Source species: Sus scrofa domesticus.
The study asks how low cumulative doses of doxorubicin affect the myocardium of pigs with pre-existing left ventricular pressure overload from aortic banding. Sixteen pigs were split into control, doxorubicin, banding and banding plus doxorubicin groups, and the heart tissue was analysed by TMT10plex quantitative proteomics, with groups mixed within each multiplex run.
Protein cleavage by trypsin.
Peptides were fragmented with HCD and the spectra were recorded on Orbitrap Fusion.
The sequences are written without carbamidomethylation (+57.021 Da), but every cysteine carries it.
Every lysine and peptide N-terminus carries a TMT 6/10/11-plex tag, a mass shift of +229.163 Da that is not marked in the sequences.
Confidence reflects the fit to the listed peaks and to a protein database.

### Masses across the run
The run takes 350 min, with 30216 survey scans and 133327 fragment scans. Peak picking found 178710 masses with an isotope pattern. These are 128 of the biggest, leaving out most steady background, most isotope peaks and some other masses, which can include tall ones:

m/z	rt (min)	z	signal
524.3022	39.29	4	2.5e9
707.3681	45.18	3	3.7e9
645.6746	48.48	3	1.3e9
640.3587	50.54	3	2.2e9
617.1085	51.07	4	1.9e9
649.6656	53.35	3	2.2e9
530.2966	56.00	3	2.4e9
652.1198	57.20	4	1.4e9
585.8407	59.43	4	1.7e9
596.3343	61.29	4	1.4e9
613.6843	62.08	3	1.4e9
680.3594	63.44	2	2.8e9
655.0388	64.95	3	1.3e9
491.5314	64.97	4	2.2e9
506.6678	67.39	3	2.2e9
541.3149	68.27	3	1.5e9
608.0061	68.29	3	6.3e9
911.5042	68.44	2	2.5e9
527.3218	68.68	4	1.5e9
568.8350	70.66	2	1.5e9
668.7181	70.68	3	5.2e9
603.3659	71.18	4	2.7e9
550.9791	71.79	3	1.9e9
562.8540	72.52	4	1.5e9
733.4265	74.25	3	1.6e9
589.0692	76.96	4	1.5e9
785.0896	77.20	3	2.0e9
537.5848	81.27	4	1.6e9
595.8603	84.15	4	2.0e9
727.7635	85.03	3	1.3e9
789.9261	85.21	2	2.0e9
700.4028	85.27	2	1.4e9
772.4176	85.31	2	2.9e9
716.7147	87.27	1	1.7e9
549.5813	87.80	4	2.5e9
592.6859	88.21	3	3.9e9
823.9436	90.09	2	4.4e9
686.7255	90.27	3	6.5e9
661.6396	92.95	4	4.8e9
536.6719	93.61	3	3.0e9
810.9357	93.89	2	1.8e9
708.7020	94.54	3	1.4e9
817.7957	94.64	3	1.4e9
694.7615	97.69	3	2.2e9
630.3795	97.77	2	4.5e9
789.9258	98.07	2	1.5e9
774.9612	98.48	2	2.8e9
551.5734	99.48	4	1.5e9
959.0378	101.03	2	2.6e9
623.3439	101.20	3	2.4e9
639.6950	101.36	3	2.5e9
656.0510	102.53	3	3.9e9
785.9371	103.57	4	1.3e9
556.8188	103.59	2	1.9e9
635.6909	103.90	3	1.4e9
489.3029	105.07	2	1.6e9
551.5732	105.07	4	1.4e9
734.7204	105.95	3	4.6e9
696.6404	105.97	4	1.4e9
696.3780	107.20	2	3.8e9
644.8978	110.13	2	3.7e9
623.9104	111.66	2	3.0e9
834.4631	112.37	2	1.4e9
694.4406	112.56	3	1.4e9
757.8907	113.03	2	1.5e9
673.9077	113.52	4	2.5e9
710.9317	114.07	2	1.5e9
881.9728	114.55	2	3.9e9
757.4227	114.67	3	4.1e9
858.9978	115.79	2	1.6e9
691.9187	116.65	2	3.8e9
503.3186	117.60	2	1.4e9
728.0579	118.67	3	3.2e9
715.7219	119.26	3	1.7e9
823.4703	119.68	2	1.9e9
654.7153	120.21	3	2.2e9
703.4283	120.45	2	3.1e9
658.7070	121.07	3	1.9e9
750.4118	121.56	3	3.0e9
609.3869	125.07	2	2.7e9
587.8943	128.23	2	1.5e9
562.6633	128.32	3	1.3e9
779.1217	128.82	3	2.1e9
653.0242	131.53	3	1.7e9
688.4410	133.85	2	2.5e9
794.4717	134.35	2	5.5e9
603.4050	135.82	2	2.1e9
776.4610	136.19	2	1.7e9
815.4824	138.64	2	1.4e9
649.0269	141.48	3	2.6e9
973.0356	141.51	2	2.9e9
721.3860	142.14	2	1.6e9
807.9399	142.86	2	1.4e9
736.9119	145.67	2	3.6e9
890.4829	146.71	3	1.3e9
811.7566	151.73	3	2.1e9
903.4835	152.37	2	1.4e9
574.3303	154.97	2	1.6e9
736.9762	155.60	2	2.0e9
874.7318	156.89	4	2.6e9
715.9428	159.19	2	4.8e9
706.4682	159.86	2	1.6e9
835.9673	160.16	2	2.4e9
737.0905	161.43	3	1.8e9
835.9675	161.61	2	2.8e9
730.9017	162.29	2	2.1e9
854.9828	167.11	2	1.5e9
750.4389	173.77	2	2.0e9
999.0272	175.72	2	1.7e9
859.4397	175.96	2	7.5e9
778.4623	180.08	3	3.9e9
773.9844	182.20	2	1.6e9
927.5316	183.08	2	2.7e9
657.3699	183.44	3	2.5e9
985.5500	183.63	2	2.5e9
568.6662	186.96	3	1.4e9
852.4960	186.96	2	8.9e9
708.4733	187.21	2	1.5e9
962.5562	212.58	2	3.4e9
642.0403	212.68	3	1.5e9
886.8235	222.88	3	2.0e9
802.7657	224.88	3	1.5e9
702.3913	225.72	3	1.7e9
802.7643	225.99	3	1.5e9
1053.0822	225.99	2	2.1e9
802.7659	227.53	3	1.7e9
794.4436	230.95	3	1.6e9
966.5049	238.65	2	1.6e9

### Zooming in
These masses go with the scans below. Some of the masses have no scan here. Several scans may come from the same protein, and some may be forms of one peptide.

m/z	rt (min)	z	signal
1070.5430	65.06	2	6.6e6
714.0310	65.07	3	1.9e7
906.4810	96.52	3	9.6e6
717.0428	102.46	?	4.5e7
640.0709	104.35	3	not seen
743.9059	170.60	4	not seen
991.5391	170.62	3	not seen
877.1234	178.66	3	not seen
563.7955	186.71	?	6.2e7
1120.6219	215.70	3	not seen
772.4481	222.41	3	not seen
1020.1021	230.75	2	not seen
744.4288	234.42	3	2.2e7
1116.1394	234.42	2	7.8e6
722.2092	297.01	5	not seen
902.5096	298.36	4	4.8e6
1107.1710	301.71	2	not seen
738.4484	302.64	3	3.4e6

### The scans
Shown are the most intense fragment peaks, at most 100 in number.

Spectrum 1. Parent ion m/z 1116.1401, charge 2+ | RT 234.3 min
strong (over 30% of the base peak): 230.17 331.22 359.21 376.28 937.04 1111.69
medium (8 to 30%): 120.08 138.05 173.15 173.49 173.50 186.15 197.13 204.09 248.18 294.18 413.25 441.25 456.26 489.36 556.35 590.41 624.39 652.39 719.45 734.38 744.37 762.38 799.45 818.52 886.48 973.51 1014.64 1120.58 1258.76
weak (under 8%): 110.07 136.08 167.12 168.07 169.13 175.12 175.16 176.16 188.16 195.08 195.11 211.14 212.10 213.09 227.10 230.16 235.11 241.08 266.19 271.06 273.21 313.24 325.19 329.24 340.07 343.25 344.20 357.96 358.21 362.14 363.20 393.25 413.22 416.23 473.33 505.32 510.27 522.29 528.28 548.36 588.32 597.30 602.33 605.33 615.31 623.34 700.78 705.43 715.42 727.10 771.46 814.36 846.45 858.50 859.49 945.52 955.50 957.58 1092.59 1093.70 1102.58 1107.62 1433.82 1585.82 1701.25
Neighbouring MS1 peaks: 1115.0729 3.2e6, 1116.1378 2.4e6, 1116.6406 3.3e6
Possible sequences:
- EPPVFSSFPPVVETLK: 0.99
Peaks accounted for:
120.08,imm. F
167.12,int PP-CO
169.13,int PV-CO
195.11,int PP
197.13,int PV
230.17,whole tag
235.11,int FS
294.18,int PPV
331.22,a1
344.20,int PVF
359.21,b1
376.28,y1
393.25,int PPVV
441.25,int PPVF
456.26,b2
489.36,y2
522.29,int PPVVE
528.28,int PPVFS
556.35,y8++
590.41,y3
615.31,int PPVFSS
623.34,int PPVVET
624.39,a4
652.39,b4
719.45,y4
771.46,a5
799.45,b5
818.52,y5
858.50,a6
886.48,b6
937.04,y15++
945.52,a7
955.50,b7-H2O
973.51,b7
1014.64,y7
1092.59,a8
1102.58,b8-H2O
1107.62,precursor-NH3++
1111.69,y8
1120.58,b8
1258.76,y9

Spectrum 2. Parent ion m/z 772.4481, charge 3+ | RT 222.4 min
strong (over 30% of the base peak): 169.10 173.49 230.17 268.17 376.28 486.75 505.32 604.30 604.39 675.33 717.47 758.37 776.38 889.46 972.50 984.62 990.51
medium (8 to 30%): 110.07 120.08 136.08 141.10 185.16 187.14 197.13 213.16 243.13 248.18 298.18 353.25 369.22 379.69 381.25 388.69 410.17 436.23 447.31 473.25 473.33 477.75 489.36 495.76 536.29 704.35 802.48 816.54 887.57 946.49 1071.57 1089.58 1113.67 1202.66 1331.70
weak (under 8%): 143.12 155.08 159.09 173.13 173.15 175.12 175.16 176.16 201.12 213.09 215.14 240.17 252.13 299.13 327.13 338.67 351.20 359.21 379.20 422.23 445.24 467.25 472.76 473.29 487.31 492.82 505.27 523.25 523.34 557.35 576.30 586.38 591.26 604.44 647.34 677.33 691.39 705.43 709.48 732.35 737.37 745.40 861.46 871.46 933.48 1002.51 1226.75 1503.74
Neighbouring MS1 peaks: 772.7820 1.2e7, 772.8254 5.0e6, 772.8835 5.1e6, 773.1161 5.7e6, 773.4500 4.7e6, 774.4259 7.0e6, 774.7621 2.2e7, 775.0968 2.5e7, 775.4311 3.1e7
Possible sequences:
- ENMATLTVLEPAVIVEK: 0.99
Peaks accounted for:
141.10,int PA-CO
169.10,int PA
173.13,int TV-CO
185.16,int VL-CO
187.14,int TL-CO
197.13,int TL-H2O
201.12,int TV
213.16,int VL
215.14,int TL
230.17,whole tag
243.13,int LE
268.17,int PAV
359.21,b1
376.28,y1
381.25,int PAVI
473.25,b2
487.31,y2-H2O
492.82,y7++
505.32,y2
576.30,a3
586.38,y3-H2O
604.30,b3
604.39,y3
647.34,a4
675.33,b4
705.43,y11-NH3++
717.47,y4
758.37,b5-H2O
776.38,b5
816.54,y5
861.46,a6
871.46,b6-H2O
887.57,y6
889.46,b6
972.50,b7-H2O
984.62,y7
990.51,b7
1071.57,b8-H2O
1089.58,b8
1113.67,y8
1202.66,b9
1226.75,y9
1331.70,b10

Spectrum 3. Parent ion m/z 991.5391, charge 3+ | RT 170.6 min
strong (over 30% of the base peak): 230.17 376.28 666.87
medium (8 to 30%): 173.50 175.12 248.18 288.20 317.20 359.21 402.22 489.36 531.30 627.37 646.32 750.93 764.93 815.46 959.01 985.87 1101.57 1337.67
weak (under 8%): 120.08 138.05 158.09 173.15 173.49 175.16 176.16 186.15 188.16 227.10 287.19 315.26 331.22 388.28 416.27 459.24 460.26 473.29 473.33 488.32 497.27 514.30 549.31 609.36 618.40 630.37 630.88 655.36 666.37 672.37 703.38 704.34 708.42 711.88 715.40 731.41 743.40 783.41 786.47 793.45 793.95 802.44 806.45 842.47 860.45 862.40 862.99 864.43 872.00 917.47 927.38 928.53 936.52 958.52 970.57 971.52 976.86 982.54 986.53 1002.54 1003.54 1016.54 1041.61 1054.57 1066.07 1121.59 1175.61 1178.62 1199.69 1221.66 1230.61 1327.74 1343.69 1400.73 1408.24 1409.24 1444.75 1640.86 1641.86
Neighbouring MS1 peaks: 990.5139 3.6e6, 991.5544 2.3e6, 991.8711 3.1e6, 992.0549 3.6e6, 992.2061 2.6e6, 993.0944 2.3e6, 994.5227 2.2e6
Possible sequences:
- SVDVTEKDPVTLECVVAGTPELR: 0.99
Peaks accounted for:
158.09,y1-NH3
175.12,y1
227.10,int PE
230.17,whole tag
288.20,y2
317.20,b1
388.28,a2
416.27,b2
473.29,int KD
497.27,y4-NH3
514.30,y4
531.30,b3
609.36,b7++
630.37,b4
666.87,b8++
672.37,y6
703.38,int TEKD
715.40,b9++
731.41,b5
743.40,y7
764.93,b10++
806.45,b11-H2O++
815.46,b11++
842.47,y8
860.45,b6
862.99,b12-H2O++
872.00,b12++
936.52,b13++
985.87,precursor-NH3+++
1016.54,b14++
1066.07,b15++
1101.57,y10
1121.59,y18++
1221.66,y20++
1230.61,y11
1343.69,y12
1444.75,y13
1640.86,y15
1641.86,y15 M+1
Probable second peptide in the scan: GDGPVQGTIYFELK [z=2] - y1 376.28, b2 402.22, b3 459.24, y2 489.36, y3 618.40, b5 655.36, b6 783.41, y5 928.53, y6 1041.61, b9 1054.57, y8 1199.69, y9 1327.74

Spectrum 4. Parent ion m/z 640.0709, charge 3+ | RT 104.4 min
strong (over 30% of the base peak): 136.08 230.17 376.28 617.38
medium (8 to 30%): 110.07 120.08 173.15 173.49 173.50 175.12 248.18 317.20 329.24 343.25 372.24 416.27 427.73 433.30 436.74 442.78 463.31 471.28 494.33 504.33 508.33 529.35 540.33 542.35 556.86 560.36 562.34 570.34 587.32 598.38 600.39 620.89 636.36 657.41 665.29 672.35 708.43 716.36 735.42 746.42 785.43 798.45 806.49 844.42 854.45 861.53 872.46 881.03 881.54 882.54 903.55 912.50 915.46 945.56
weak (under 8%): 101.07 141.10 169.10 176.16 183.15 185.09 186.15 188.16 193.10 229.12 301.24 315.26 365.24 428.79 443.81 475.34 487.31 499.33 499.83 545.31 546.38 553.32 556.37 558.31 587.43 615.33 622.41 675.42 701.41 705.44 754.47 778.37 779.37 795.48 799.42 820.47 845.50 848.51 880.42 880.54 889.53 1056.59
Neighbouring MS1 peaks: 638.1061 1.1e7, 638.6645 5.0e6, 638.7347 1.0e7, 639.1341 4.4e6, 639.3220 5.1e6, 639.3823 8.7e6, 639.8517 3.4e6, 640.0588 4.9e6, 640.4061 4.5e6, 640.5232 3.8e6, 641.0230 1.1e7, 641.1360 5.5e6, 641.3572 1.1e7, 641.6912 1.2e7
Possible sequences:
- VSLKEPPSFVK: 0.99
Peaks accounted for:
120.08,imm. F
230.17,whole tag
301.24,a1
329.24,b1
376.28,y1
416.27,b2
443.81,b4++
475.34,y2
499.33,b5-H2O++
499.83,b5-H2O++ M+1
508.33,b5++
529.35,b3
556.86,b6++
622.41,y3
795.48,y10++
806.49,y5
903.55,y6
Probable second peptide in the scan: SPGVIDNPLVM[Oxidation]HQLR [z=3] - y1 175.12, b3 471.28, y4 553.32, b4 570.34, b6 798.45, y6 799.42, b7 912.50

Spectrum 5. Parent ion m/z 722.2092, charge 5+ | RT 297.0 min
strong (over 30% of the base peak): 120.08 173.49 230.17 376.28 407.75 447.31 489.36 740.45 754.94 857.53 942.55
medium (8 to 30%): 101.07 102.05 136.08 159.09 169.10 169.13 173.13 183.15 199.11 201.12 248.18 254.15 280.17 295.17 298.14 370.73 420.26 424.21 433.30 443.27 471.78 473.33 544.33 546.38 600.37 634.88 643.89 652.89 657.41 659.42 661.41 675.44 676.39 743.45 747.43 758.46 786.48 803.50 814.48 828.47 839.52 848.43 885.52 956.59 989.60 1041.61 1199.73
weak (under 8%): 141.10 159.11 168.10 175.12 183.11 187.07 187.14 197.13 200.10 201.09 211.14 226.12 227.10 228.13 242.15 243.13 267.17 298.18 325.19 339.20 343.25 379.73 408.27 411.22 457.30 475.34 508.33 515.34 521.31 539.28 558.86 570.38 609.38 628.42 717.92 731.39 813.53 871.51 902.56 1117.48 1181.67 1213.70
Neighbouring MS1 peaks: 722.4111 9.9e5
Possible sequences:
- LNSLTVVAGEPAELQASIEGAQPISVQWLK: 0.99
Peaks accounted for:
101.07,imm. Q
102.05,imm. E
159.09,imm. W
228.13,int VAG
230.17,whole tag
280.17,int PIS-H2O
298.14,int EPA
298.18,int PIS
339.20,int QPI
343.25,b1
376.28,y1
411.22,int PAEL
457.30,b2
489.36,y2
539.28,int PAELQ
544.33,b3
600.37,y8++
657.41,b4
675.44,y3
740.45,b5-H2O
758.46,b5
803.50,y4
839.52,b6-H2O
857.53,b6
902.56,y5
956.59,b7
989.60,y6
1199.73,y8
1213.70,b10

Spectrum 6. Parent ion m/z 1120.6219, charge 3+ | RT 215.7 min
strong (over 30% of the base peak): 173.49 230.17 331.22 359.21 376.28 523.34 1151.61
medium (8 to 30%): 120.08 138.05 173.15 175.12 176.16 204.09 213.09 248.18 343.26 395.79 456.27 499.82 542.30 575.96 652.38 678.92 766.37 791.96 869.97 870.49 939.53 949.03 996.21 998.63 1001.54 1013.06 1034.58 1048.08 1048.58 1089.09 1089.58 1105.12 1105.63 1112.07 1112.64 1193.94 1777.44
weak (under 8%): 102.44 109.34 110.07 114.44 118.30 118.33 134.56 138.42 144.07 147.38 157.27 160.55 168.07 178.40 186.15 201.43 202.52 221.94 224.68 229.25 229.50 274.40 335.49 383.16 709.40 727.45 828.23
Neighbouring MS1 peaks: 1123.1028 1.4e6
Possible sequences:
- EPPSFLVKPEWQQAIPDSTVEFK: 0.99
Peaks accounted for:
120.08,imm. F
230.17,whole tag
331.22,a1
359.21,b1
376.28,y1
456.27,b2
523.34,y2
542.30,int PPSFL
652.38,y3
678.92,b8++
791.96,b10++
939.53,y6
949.03,b12++
1013.06,b13++
1048.58,b14++
1105.12,b15++
1105.63,b15++ M+1
1151.61,y8

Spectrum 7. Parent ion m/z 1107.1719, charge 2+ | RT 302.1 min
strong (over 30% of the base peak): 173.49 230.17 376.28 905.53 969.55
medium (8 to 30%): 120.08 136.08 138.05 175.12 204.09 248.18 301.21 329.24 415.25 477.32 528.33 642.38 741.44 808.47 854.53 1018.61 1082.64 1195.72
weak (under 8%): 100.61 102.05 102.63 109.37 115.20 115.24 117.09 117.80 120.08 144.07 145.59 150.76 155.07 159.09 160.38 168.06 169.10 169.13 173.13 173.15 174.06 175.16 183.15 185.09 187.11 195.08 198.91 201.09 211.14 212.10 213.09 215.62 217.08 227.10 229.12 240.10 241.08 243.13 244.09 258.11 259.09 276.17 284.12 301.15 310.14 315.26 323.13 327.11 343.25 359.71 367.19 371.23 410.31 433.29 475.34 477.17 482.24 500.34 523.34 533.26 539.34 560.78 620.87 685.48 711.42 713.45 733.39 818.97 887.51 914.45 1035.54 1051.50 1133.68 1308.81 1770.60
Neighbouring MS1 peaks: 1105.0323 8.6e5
Possible sequences:
- ANINVLDLIIPPSFTK: 0.99
Peaks accounted for:
120.08,imm. F
230.17,whole tag
301.21,b1
376.28,y1
415.25,b2
477.32,y2
500.34,a3
528.33,b3
642.38,b4
711.42,y4
713.45,a5
741.44,b5
808.47,y5
854.53,b6
887.51,y6-H2O
905.53,y6
969.55,b7
1018.61,y7
1082.64,b8
1195.72,b9
1308.81,b10

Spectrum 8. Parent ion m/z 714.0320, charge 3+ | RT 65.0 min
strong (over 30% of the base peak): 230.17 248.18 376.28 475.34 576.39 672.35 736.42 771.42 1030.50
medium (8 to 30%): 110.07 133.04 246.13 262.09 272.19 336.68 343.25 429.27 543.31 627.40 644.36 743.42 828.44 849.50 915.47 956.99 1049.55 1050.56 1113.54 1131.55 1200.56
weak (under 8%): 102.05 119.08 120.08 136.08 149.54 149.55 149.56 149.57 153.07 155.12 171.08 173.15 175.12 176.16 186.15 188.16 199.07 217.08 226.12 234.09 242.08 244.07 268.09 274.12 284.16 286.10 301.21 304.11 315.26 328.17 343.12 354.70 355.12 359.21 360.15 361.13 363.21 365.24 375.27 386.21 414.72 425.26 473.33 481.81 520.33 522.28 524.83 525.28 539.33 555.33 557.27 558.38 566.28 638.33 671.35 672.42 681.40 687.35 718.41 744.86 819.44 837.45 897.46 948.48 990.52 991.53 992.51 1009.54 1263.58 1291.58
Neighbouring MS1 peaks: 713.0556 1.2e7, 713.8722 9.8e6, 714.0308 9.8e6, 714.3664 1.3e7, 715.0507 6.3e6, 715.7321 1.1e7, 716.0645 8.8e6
Possible sequences:
- AQNEVGSDTCICTVK: 0.99
Peaks accounted for:
102.05,imm. E
133.04,imm. C(cam)
199.07,int DT-H2O
217.08,int DT
230.17,whole tag
234.09,int TC-CO
244.07,int TC-H2O
246.13,int CI-CO
262.09,int TC
274.12,int CI
286.10,int SDT-H2O
301.21,b1
304.11,int SDT
361.13,int GSDT
376.28,y1
429.27,b2
475.34,y2
543.31,b3
558.38,y3-H2O
576.39,y3
644.36,a4
672.35,b4
718.41,y4-H2O
736.42,y4
743.42,a5
771.42,b5
828.44,b6
849.50,y5
897.46,b7-H2O
915.47,b7
991.53,y6-H2O
992.51,y6-NH3
1009.54,y6
1030.50,b8
1113.54,b9-H2O
1131.55,b9
1263.58,a10
1291.58,b10

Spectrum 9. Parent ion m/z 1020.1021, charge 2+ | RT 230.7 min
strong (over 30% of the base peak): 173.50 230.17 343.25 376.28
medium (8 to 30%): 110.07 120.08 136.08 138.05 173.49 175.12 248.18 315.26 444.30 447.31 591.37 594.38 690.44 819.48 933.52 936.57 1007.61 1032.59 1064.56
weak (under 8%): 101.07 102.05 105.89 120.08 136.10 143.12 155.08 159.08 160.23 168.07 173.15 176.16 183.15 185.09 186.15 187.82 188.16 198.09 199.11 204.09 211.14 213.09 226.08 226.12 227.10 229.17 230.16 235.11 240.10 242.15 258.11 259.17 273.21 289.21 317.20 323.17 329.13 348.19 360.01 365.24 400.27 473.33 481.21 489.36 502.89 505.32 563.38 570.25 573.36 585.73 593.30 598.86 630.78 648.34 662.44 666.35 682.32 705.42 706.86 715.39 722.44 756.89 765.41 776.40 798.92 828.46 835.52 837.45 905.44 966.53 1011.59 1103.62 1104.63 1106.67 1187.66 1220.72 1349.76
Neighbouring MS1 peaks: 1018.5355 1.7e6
Possible sequences:
- ITFVENVATLQFAK: 0.99
Peaks accounted for:
101.07,imm. Q
102.05,imm. E
120.08,imm. F
230.17,whole tag
242.15,int LQ
315.26,a1
343.25,b1
348.19,int TFV
376.28,y1
444.30,b2
447.31,y2
563.38,a3
573.36,b3-H2O
591.37,b3
594.38,y3
662.44,a4
690.44,b4
705.42,y4-NH3
722.44,y4
819.48,b5
835.52,y5
933.52,b6
936.57,y6
1007.61,y7
1011.59,precursor-NH3++
1032.59,b7
1103.62,b8
1104.63,b8 M+1
1106.67,y8
1187.66,b9-NH3
1220.72,y9
1349.76,y10

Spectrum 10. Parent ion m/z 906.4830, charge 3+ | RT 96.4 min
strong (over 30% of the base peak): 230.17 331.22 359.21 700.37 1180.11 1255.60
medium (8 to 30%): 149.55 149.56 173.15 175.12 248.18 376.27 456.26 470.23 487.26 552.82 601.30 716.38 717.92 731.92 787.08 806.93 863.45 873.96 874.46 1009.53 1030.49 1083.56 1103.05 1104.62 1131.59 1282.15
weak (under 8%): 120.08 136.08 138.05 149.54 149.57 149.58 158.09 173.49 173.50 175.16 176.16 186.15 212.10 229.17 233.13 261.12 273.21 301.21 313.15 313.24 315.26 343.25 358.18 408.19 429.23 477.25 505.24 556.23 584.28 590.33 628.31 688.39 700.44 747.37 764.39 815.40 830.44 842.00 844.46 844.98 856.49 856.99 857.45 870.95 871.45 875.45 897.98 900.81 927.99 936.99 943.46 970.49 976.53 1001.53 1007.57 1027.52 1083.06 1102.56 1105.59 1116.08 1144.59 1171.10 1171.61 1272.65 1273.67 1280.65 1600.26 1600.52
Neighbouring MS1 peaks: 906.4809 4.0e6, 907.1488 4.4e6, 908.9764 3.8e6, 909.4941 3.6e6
Possible sequences:
- EPPYFLEKPQSQDVNPNTR: 0.99
Peaks accounted for:
120.08,imm. F
136.08,imm. Y
158.09,y1-NH3
175.12,y1
212.10,int NP
230.17,whole tag
233.13,int PY-CO
261.12,int PY
313.15,int PQS
331.22,a1
358.18,int PPY
359.21,b1
408.19,int PYF
456.26,b2
470.23,y4-NH3
487.26,y4
505.24,int PPYF
556.23,int PQSQD
584.28,y5-NH3
601.30,y5
628.31,y11++
688.39,a4
700.37,y6
716.38,b4
731.92,b8++
747.37,int PPYFLE
787.08,y18+++
806.93,y12++
815.40,y7
863.45,b5
871.45,y13++
900.81,precursor-NH3+++
927.99,y14++
943.46,y8
976.53,b6
1001.53,y15++
1007.57,int PYFLEK
1009.53,b13++
1030.49,y9
1083.06,y16++
1083.56,y16++ M+1
1116.08,b15++
1131.59,y17++
1171.10,y18-H2O++
1171.61,y18-NH3++
1180.11,y18++
1255.60,y11

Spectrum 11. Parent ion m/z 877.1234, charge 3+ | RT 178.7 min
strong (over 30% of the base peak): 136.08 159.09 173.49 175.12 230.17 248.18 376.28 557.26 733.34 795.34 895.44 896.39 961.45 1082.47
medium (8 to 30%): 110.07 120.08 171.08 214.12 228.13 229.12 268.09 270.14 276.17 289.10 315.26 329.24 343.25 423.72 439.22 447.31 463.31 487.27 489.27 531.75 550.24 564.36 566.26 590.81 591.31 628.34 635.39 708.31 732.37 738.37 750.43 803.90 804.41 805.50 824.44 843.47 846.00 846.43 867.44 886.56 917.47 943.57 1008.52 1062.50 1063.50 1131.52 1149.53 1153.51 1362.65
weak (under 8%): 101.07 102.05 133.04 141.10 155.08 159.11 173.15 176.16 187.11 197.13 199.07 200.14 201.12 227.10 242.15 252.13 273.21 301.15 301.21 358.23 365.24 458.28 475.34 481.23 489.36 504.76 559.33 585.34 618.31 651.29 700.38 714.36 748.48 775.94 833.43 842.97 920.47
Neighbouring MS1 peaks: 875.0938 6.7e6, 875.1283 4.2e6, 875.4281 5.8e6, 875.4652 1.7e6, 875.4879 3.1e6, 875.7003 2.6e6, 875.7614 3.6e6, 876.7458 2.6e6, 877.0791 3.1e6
Possible sequences:
- AADSGTYICQLSNDVGIATSK: 0.99
Peaks accounted for:
101.07,imm. Q
133.04,imm. C(cam)
136.08,imm. Y
230.17,whole tag
273.21,a1
301.21,b1
376.28,y1
463.31,y2
487.27,b3
564.36,y3
635.39,y4
714.36,b6-H2O
732.37,b6
748.48,y5
805.50,y6
867.44,a7
886.56,y7-H2O
895.44,b7
1008.52,b8

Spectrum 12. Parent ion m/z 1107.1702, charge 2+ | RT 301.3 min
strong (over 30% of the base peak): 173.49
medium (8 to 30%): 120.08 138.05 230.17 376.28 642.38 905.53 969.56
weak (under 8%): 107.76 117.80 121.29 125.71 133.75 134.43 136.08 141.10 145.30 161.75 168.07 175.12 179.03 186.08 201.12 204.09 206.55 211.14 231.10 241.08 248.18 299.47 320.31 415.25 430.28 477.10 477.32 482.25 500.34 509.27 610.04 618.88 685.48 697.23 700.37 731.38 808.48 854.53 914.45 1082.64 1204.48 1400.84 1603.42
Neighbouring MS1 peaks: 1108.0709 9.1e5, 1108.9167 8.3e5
Same precursor as scan 7. Shared peaks include scan 7's b4, b6, b7, b8, y1, y2, y5 and y6.
Possible sequences:
- ANINVLDLIIPPSFTK: 0.99
Peaks accounted for:
120.08,imm. F
230.17,whole tag
376.28,y1
415.25,b2
477.32,y2
500.34,a3
642.38,b4
808.48,y5
854.53,b6
905.53,y6
969.56,b7
1082.64,b8

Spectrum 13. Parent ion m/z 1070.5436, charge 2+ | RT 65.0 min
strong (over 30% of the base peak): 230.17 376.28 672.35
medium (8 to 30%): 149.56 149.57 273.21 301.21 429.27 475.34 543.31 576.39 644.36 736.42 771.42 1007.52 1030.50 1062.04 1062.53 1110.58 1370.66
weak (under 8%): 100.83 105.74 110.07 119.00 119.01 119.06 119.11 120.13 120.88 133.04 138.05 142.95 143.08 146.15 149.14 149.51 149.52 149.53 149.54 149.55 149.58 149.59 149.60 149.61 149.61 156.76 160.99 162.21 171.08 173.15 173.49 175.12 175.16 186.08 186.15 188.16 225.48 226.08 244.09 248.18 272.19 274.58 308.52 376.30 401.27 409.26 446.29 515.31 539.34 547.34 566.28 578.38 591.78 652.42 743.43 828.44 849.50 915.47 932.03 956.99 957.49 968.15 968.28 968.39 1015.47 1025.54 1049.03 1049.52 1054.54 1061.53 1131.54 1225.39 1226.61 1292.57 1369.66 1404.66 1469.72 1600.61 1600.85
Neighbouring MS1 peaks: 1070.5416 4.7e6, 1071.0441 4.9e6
Same neutral mass as scan 8, at another charge and at about the same time. Recurring here: scan 8's b7, b8, b9, y1, y2, y3, y4 and y5.
Possible sequences:
- AQNEVGSDTCICTVK: 0.99
Peaks accounted for:
133.04,imm. C(cam)
226.08,int NE-H2O
230.17,whole tag
244.09,int NE
273.21,a1
301.21,b1
376.28,y1
401.27,a2
429.27,b2
475.34,y2
515.31,a3
543.31,b3
576.39,y3
644.36,a4
672.35,b4
736.42,y4
743.43,a5
771.42,b5
828.44,b6
849.50,y5
915.47,b7
1030.50,b8
1061.53,precursor-H2O++
1062.04,precursor-NH3++
1062.53,precursor-NH3++ M+1
1110.58,y7
1131.54,b9
1369.66,y10
1370.66,y10 M+1
1404.66,b11

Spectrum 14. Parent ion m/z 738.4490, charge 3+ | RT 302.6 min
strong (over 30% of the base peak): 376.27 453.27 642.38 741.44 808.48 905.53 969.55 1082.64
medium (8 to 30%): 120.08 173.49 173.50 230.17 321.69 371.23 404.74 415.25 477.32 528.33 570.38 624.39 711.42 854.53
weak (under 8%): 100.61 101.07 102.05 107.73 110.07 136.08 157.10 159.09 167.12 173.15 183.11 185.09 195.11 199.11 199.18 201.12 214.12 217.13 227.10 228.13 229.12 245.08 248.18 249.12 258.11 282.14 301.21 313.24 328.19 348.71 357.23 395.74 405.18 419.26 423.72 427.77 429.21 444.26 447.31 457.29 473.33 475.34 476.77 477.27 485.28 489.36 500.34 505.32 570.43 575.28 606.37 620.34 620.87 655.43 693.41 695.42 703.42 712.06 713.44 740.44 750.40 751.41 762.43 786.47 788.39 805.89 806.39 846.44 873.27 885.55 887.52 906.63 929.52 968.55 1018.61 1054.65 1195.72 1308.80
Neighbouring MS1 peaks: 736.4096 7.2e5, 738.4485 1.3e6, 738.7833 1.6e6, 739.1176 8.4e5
The same neutral mass as scan 12, at another charge. The peaks in common include that scan's b4, b6, b7, b8, y1, y2, y5 and y6.
Possible sequences:
- ANINVLDLIIPPSFTK: 0.99
Peaks accounted for:
120.08,imm. F
157.10,int PS-CO
167.12,int PP-CO
185.09,int PS
195.11,int PP
201.12,int LD-CO
214.12,int NV
228.13,int NI
229.12,int LD
230.17,whole tag
249.12,int FT
282.14,int PPS
301.21,b1
328.19,int VLD
376.27,y1
395.74,y5-H2O++
404.74,y5++
415.25,b2
429.21,int PPSF
444.26,y6-H2O++
453.27,y6++
477.32,y2
500.34,a3
528.33,b3
624.39,y3
642.38,b4
693.41,y4-H2O
711.42,y4
713.44,a5
741.44,b5
808.48,y5
854.53,b6
887.52,y6-H2O
905.53,y6
969.55,b7
1018.61,y7
1054.65,a8
1082.64,b8
1195.72,b9
1308.80,b10

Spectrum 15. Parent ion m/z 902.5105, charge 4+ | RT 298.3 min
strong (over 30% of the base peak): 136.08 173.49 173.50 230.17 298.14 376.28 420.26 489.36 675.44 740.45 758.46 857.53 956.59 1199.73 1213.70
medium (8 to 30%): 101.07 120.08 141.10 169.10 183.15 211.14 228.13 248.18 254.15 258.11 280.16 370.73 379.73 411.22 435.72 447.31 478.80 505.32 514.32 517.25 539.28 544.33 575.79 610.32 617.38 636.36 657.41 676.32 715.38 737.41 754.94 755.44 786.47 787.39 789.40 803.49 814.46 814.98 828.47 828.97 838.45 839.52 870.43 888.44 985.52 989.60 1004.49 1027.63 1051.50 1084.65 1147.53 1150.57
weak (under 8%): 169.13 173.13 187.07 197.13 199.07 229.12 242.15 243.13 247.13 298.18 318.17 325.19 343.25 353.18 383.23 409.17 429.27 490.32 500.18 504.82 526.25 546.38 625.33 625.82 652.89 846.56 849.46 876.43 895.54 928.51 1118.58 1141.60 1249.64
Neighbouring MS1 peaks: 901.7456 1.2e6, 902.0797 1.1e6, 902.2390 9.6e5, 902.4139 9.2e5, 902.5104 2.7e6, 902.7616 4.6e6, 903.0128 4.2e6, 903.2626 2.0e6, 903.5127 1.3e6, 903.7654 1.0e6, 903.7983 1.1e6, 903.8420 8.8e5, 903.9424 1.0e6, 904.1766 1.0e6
Same neutral mass as scan 5, in a different charge state. Recurring here: that scan's b7, b10, y1, y2, y3, y4, y6 and y8.
Possible sequences:
- LNSLTVVAGEPAELQASIEGAQPISVQWLK: 0.99
Peaks accounted for:
101.07,imm. Q
228.13,int VAG
230.17,whole tag
258.11,int AGE
280.16,int PIS-H2O
298.14,int EPA
298.18,int PIS
343.25,b1
376.28,y1
411.22,int PAEL
489.36,y2
539.28,int PAELQ
544.33,b3
610.32,int PAELQA
657.41,b4
675.44,y3
740.45,b5-H2O
758.46,b5
786.47,y4-NH3
803.49,y4
839.52,b6-H2O
857.53,b6
956.59,b7
989.60,y6
1027.63,b8
1084.65,b9
1199.73,y8
1213.70,b10
Probable second peptide in the scan: WGDAGATYVVESTGVFTTMEK [z=3] - y2 505.32, y3 636.36, y4 737.41, b6 787.39, y5 838.45, b7 888.44, y6 985.52, b8 1051.50, y8 1141.60, b9 1150.57, b10 1249.64

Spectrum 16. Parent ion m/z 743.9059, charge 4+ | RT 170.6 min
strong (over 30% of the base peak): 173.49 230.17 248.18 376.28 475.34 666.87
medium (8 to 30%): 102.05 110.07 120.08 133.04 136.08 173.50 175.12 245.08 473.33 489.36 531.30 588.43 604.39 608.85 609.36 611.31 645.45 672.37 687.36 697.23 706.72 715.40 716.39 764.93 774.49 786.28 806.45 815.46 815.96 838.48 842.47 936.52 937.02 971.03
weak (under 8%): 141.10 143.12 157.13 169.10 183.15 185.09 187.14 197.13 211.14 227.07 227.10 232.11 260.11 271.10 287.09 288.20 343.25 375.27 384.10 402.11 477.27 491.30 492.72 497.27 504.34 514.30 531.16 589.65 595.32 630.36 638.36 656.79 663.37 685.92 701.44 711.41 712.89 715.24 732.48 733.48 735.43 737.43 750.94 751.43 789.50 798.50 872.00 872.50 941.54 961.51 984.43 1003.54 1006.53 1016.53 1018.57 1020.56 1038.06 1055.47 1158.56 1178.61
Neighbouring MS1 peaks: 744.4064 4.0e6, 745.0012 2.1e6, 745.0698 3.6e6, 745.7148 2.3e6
The same neutral mass as scan 3, at another charge and at about the same time. The peaks in common include that scan's b12++, b13++, b14++, y1, y2, y4, y6 and y8.
Possible sequences:
- SVDVTEKDPVTLECVVAGTPELR: 0.99
Peaks accounted for:
102.05,imm. E
133.04,imm. C(cam)
175.12,y1
230.17,whole tag
288.20,y2
497.27,y4-NH3
514.30,y4
531.30,b3
609.36,b7++
630.36,b4
666.87,b8++
672.37,y6
715.40,b9++
764.93,b10++
806.45,b11-H2O++
815.46,b11++
815.96,b11++ M+1
842.47,y8
872.00,b12++
872.50,b12++ M+1
936.52,b13++
937.02,b13++ M+1
941.54,y9
1016.53,b14++

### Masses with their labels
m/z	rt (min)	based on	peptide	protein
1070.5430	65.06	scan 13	AQNEVGSDTCICTVK	Titin (A0A480SN35)
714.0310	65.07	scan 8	AQNEVGSDTCICTVK	Titin (A0A480SN35)
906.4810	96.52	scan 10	EPPYFLEKPQSQDVNPNTR	Titin (A0A480SN35)
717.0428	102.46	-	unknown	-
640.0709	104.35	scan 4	VSLKEPPSFVK	Titin (A0A480SN35)
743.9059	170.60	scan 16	SVDVTEKDPVTLECVVAGTPELR	Titin (A0A480SN35)
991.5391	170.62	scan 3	SVDVTEKDPVTLECVVAGTPELR	Titin (A0A480SN35)
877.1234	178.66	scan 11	AADSGTYICQLSNDVGIATSK	Titin (A0A480SN35)
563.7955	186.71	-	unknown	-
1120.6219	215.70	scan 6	EPPSFLVKPEWQQAIPDSTVEFK	Titin (A0A480SN35)
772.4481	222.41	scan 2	ENMATLTVLEPAVIVEK	Titin (A0A480SN35)
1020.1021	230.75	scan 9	ITFVENVATLQFAK	Titin (A0A480SN35)
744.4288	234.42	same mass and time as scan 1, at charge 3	EPPVFSSFPPVVETLK	Titin (A0A480SN35)
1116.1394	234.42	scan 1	EPPVFSSFPPVVETLK	Titin (A0A480SN35)
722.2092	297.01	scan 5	LNSLTVVAGEPAELQASIEGAQPISVQWLK	Titin (A0A480SN35)
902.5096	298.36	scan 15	LNSLTVVAGEPAELQASIEGAQPISVQWLK	Titin (A0A480SN35)
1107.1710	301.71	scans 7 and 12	ANINVLDLIIPPSFTK	Titin (A0A480SN35)
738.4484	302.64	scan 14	ANINVLDLIIPPSFTK	Titin (A0A480SN35)

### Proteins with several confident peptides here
- Scans 1, 2, 3, 4, 5, 6, 7, 8, 9, 10, 11, 12, 13, 14, 15 and 16: 11 peptides of Titin (A0A480SN35). These scans cover residues 131-146, 233-251, 299-319, 509-519, 616-638, 795-817, 982-997, 1058-1072, 1083-1112, 1126-1139 and 1160-1176 of its 28113 residues.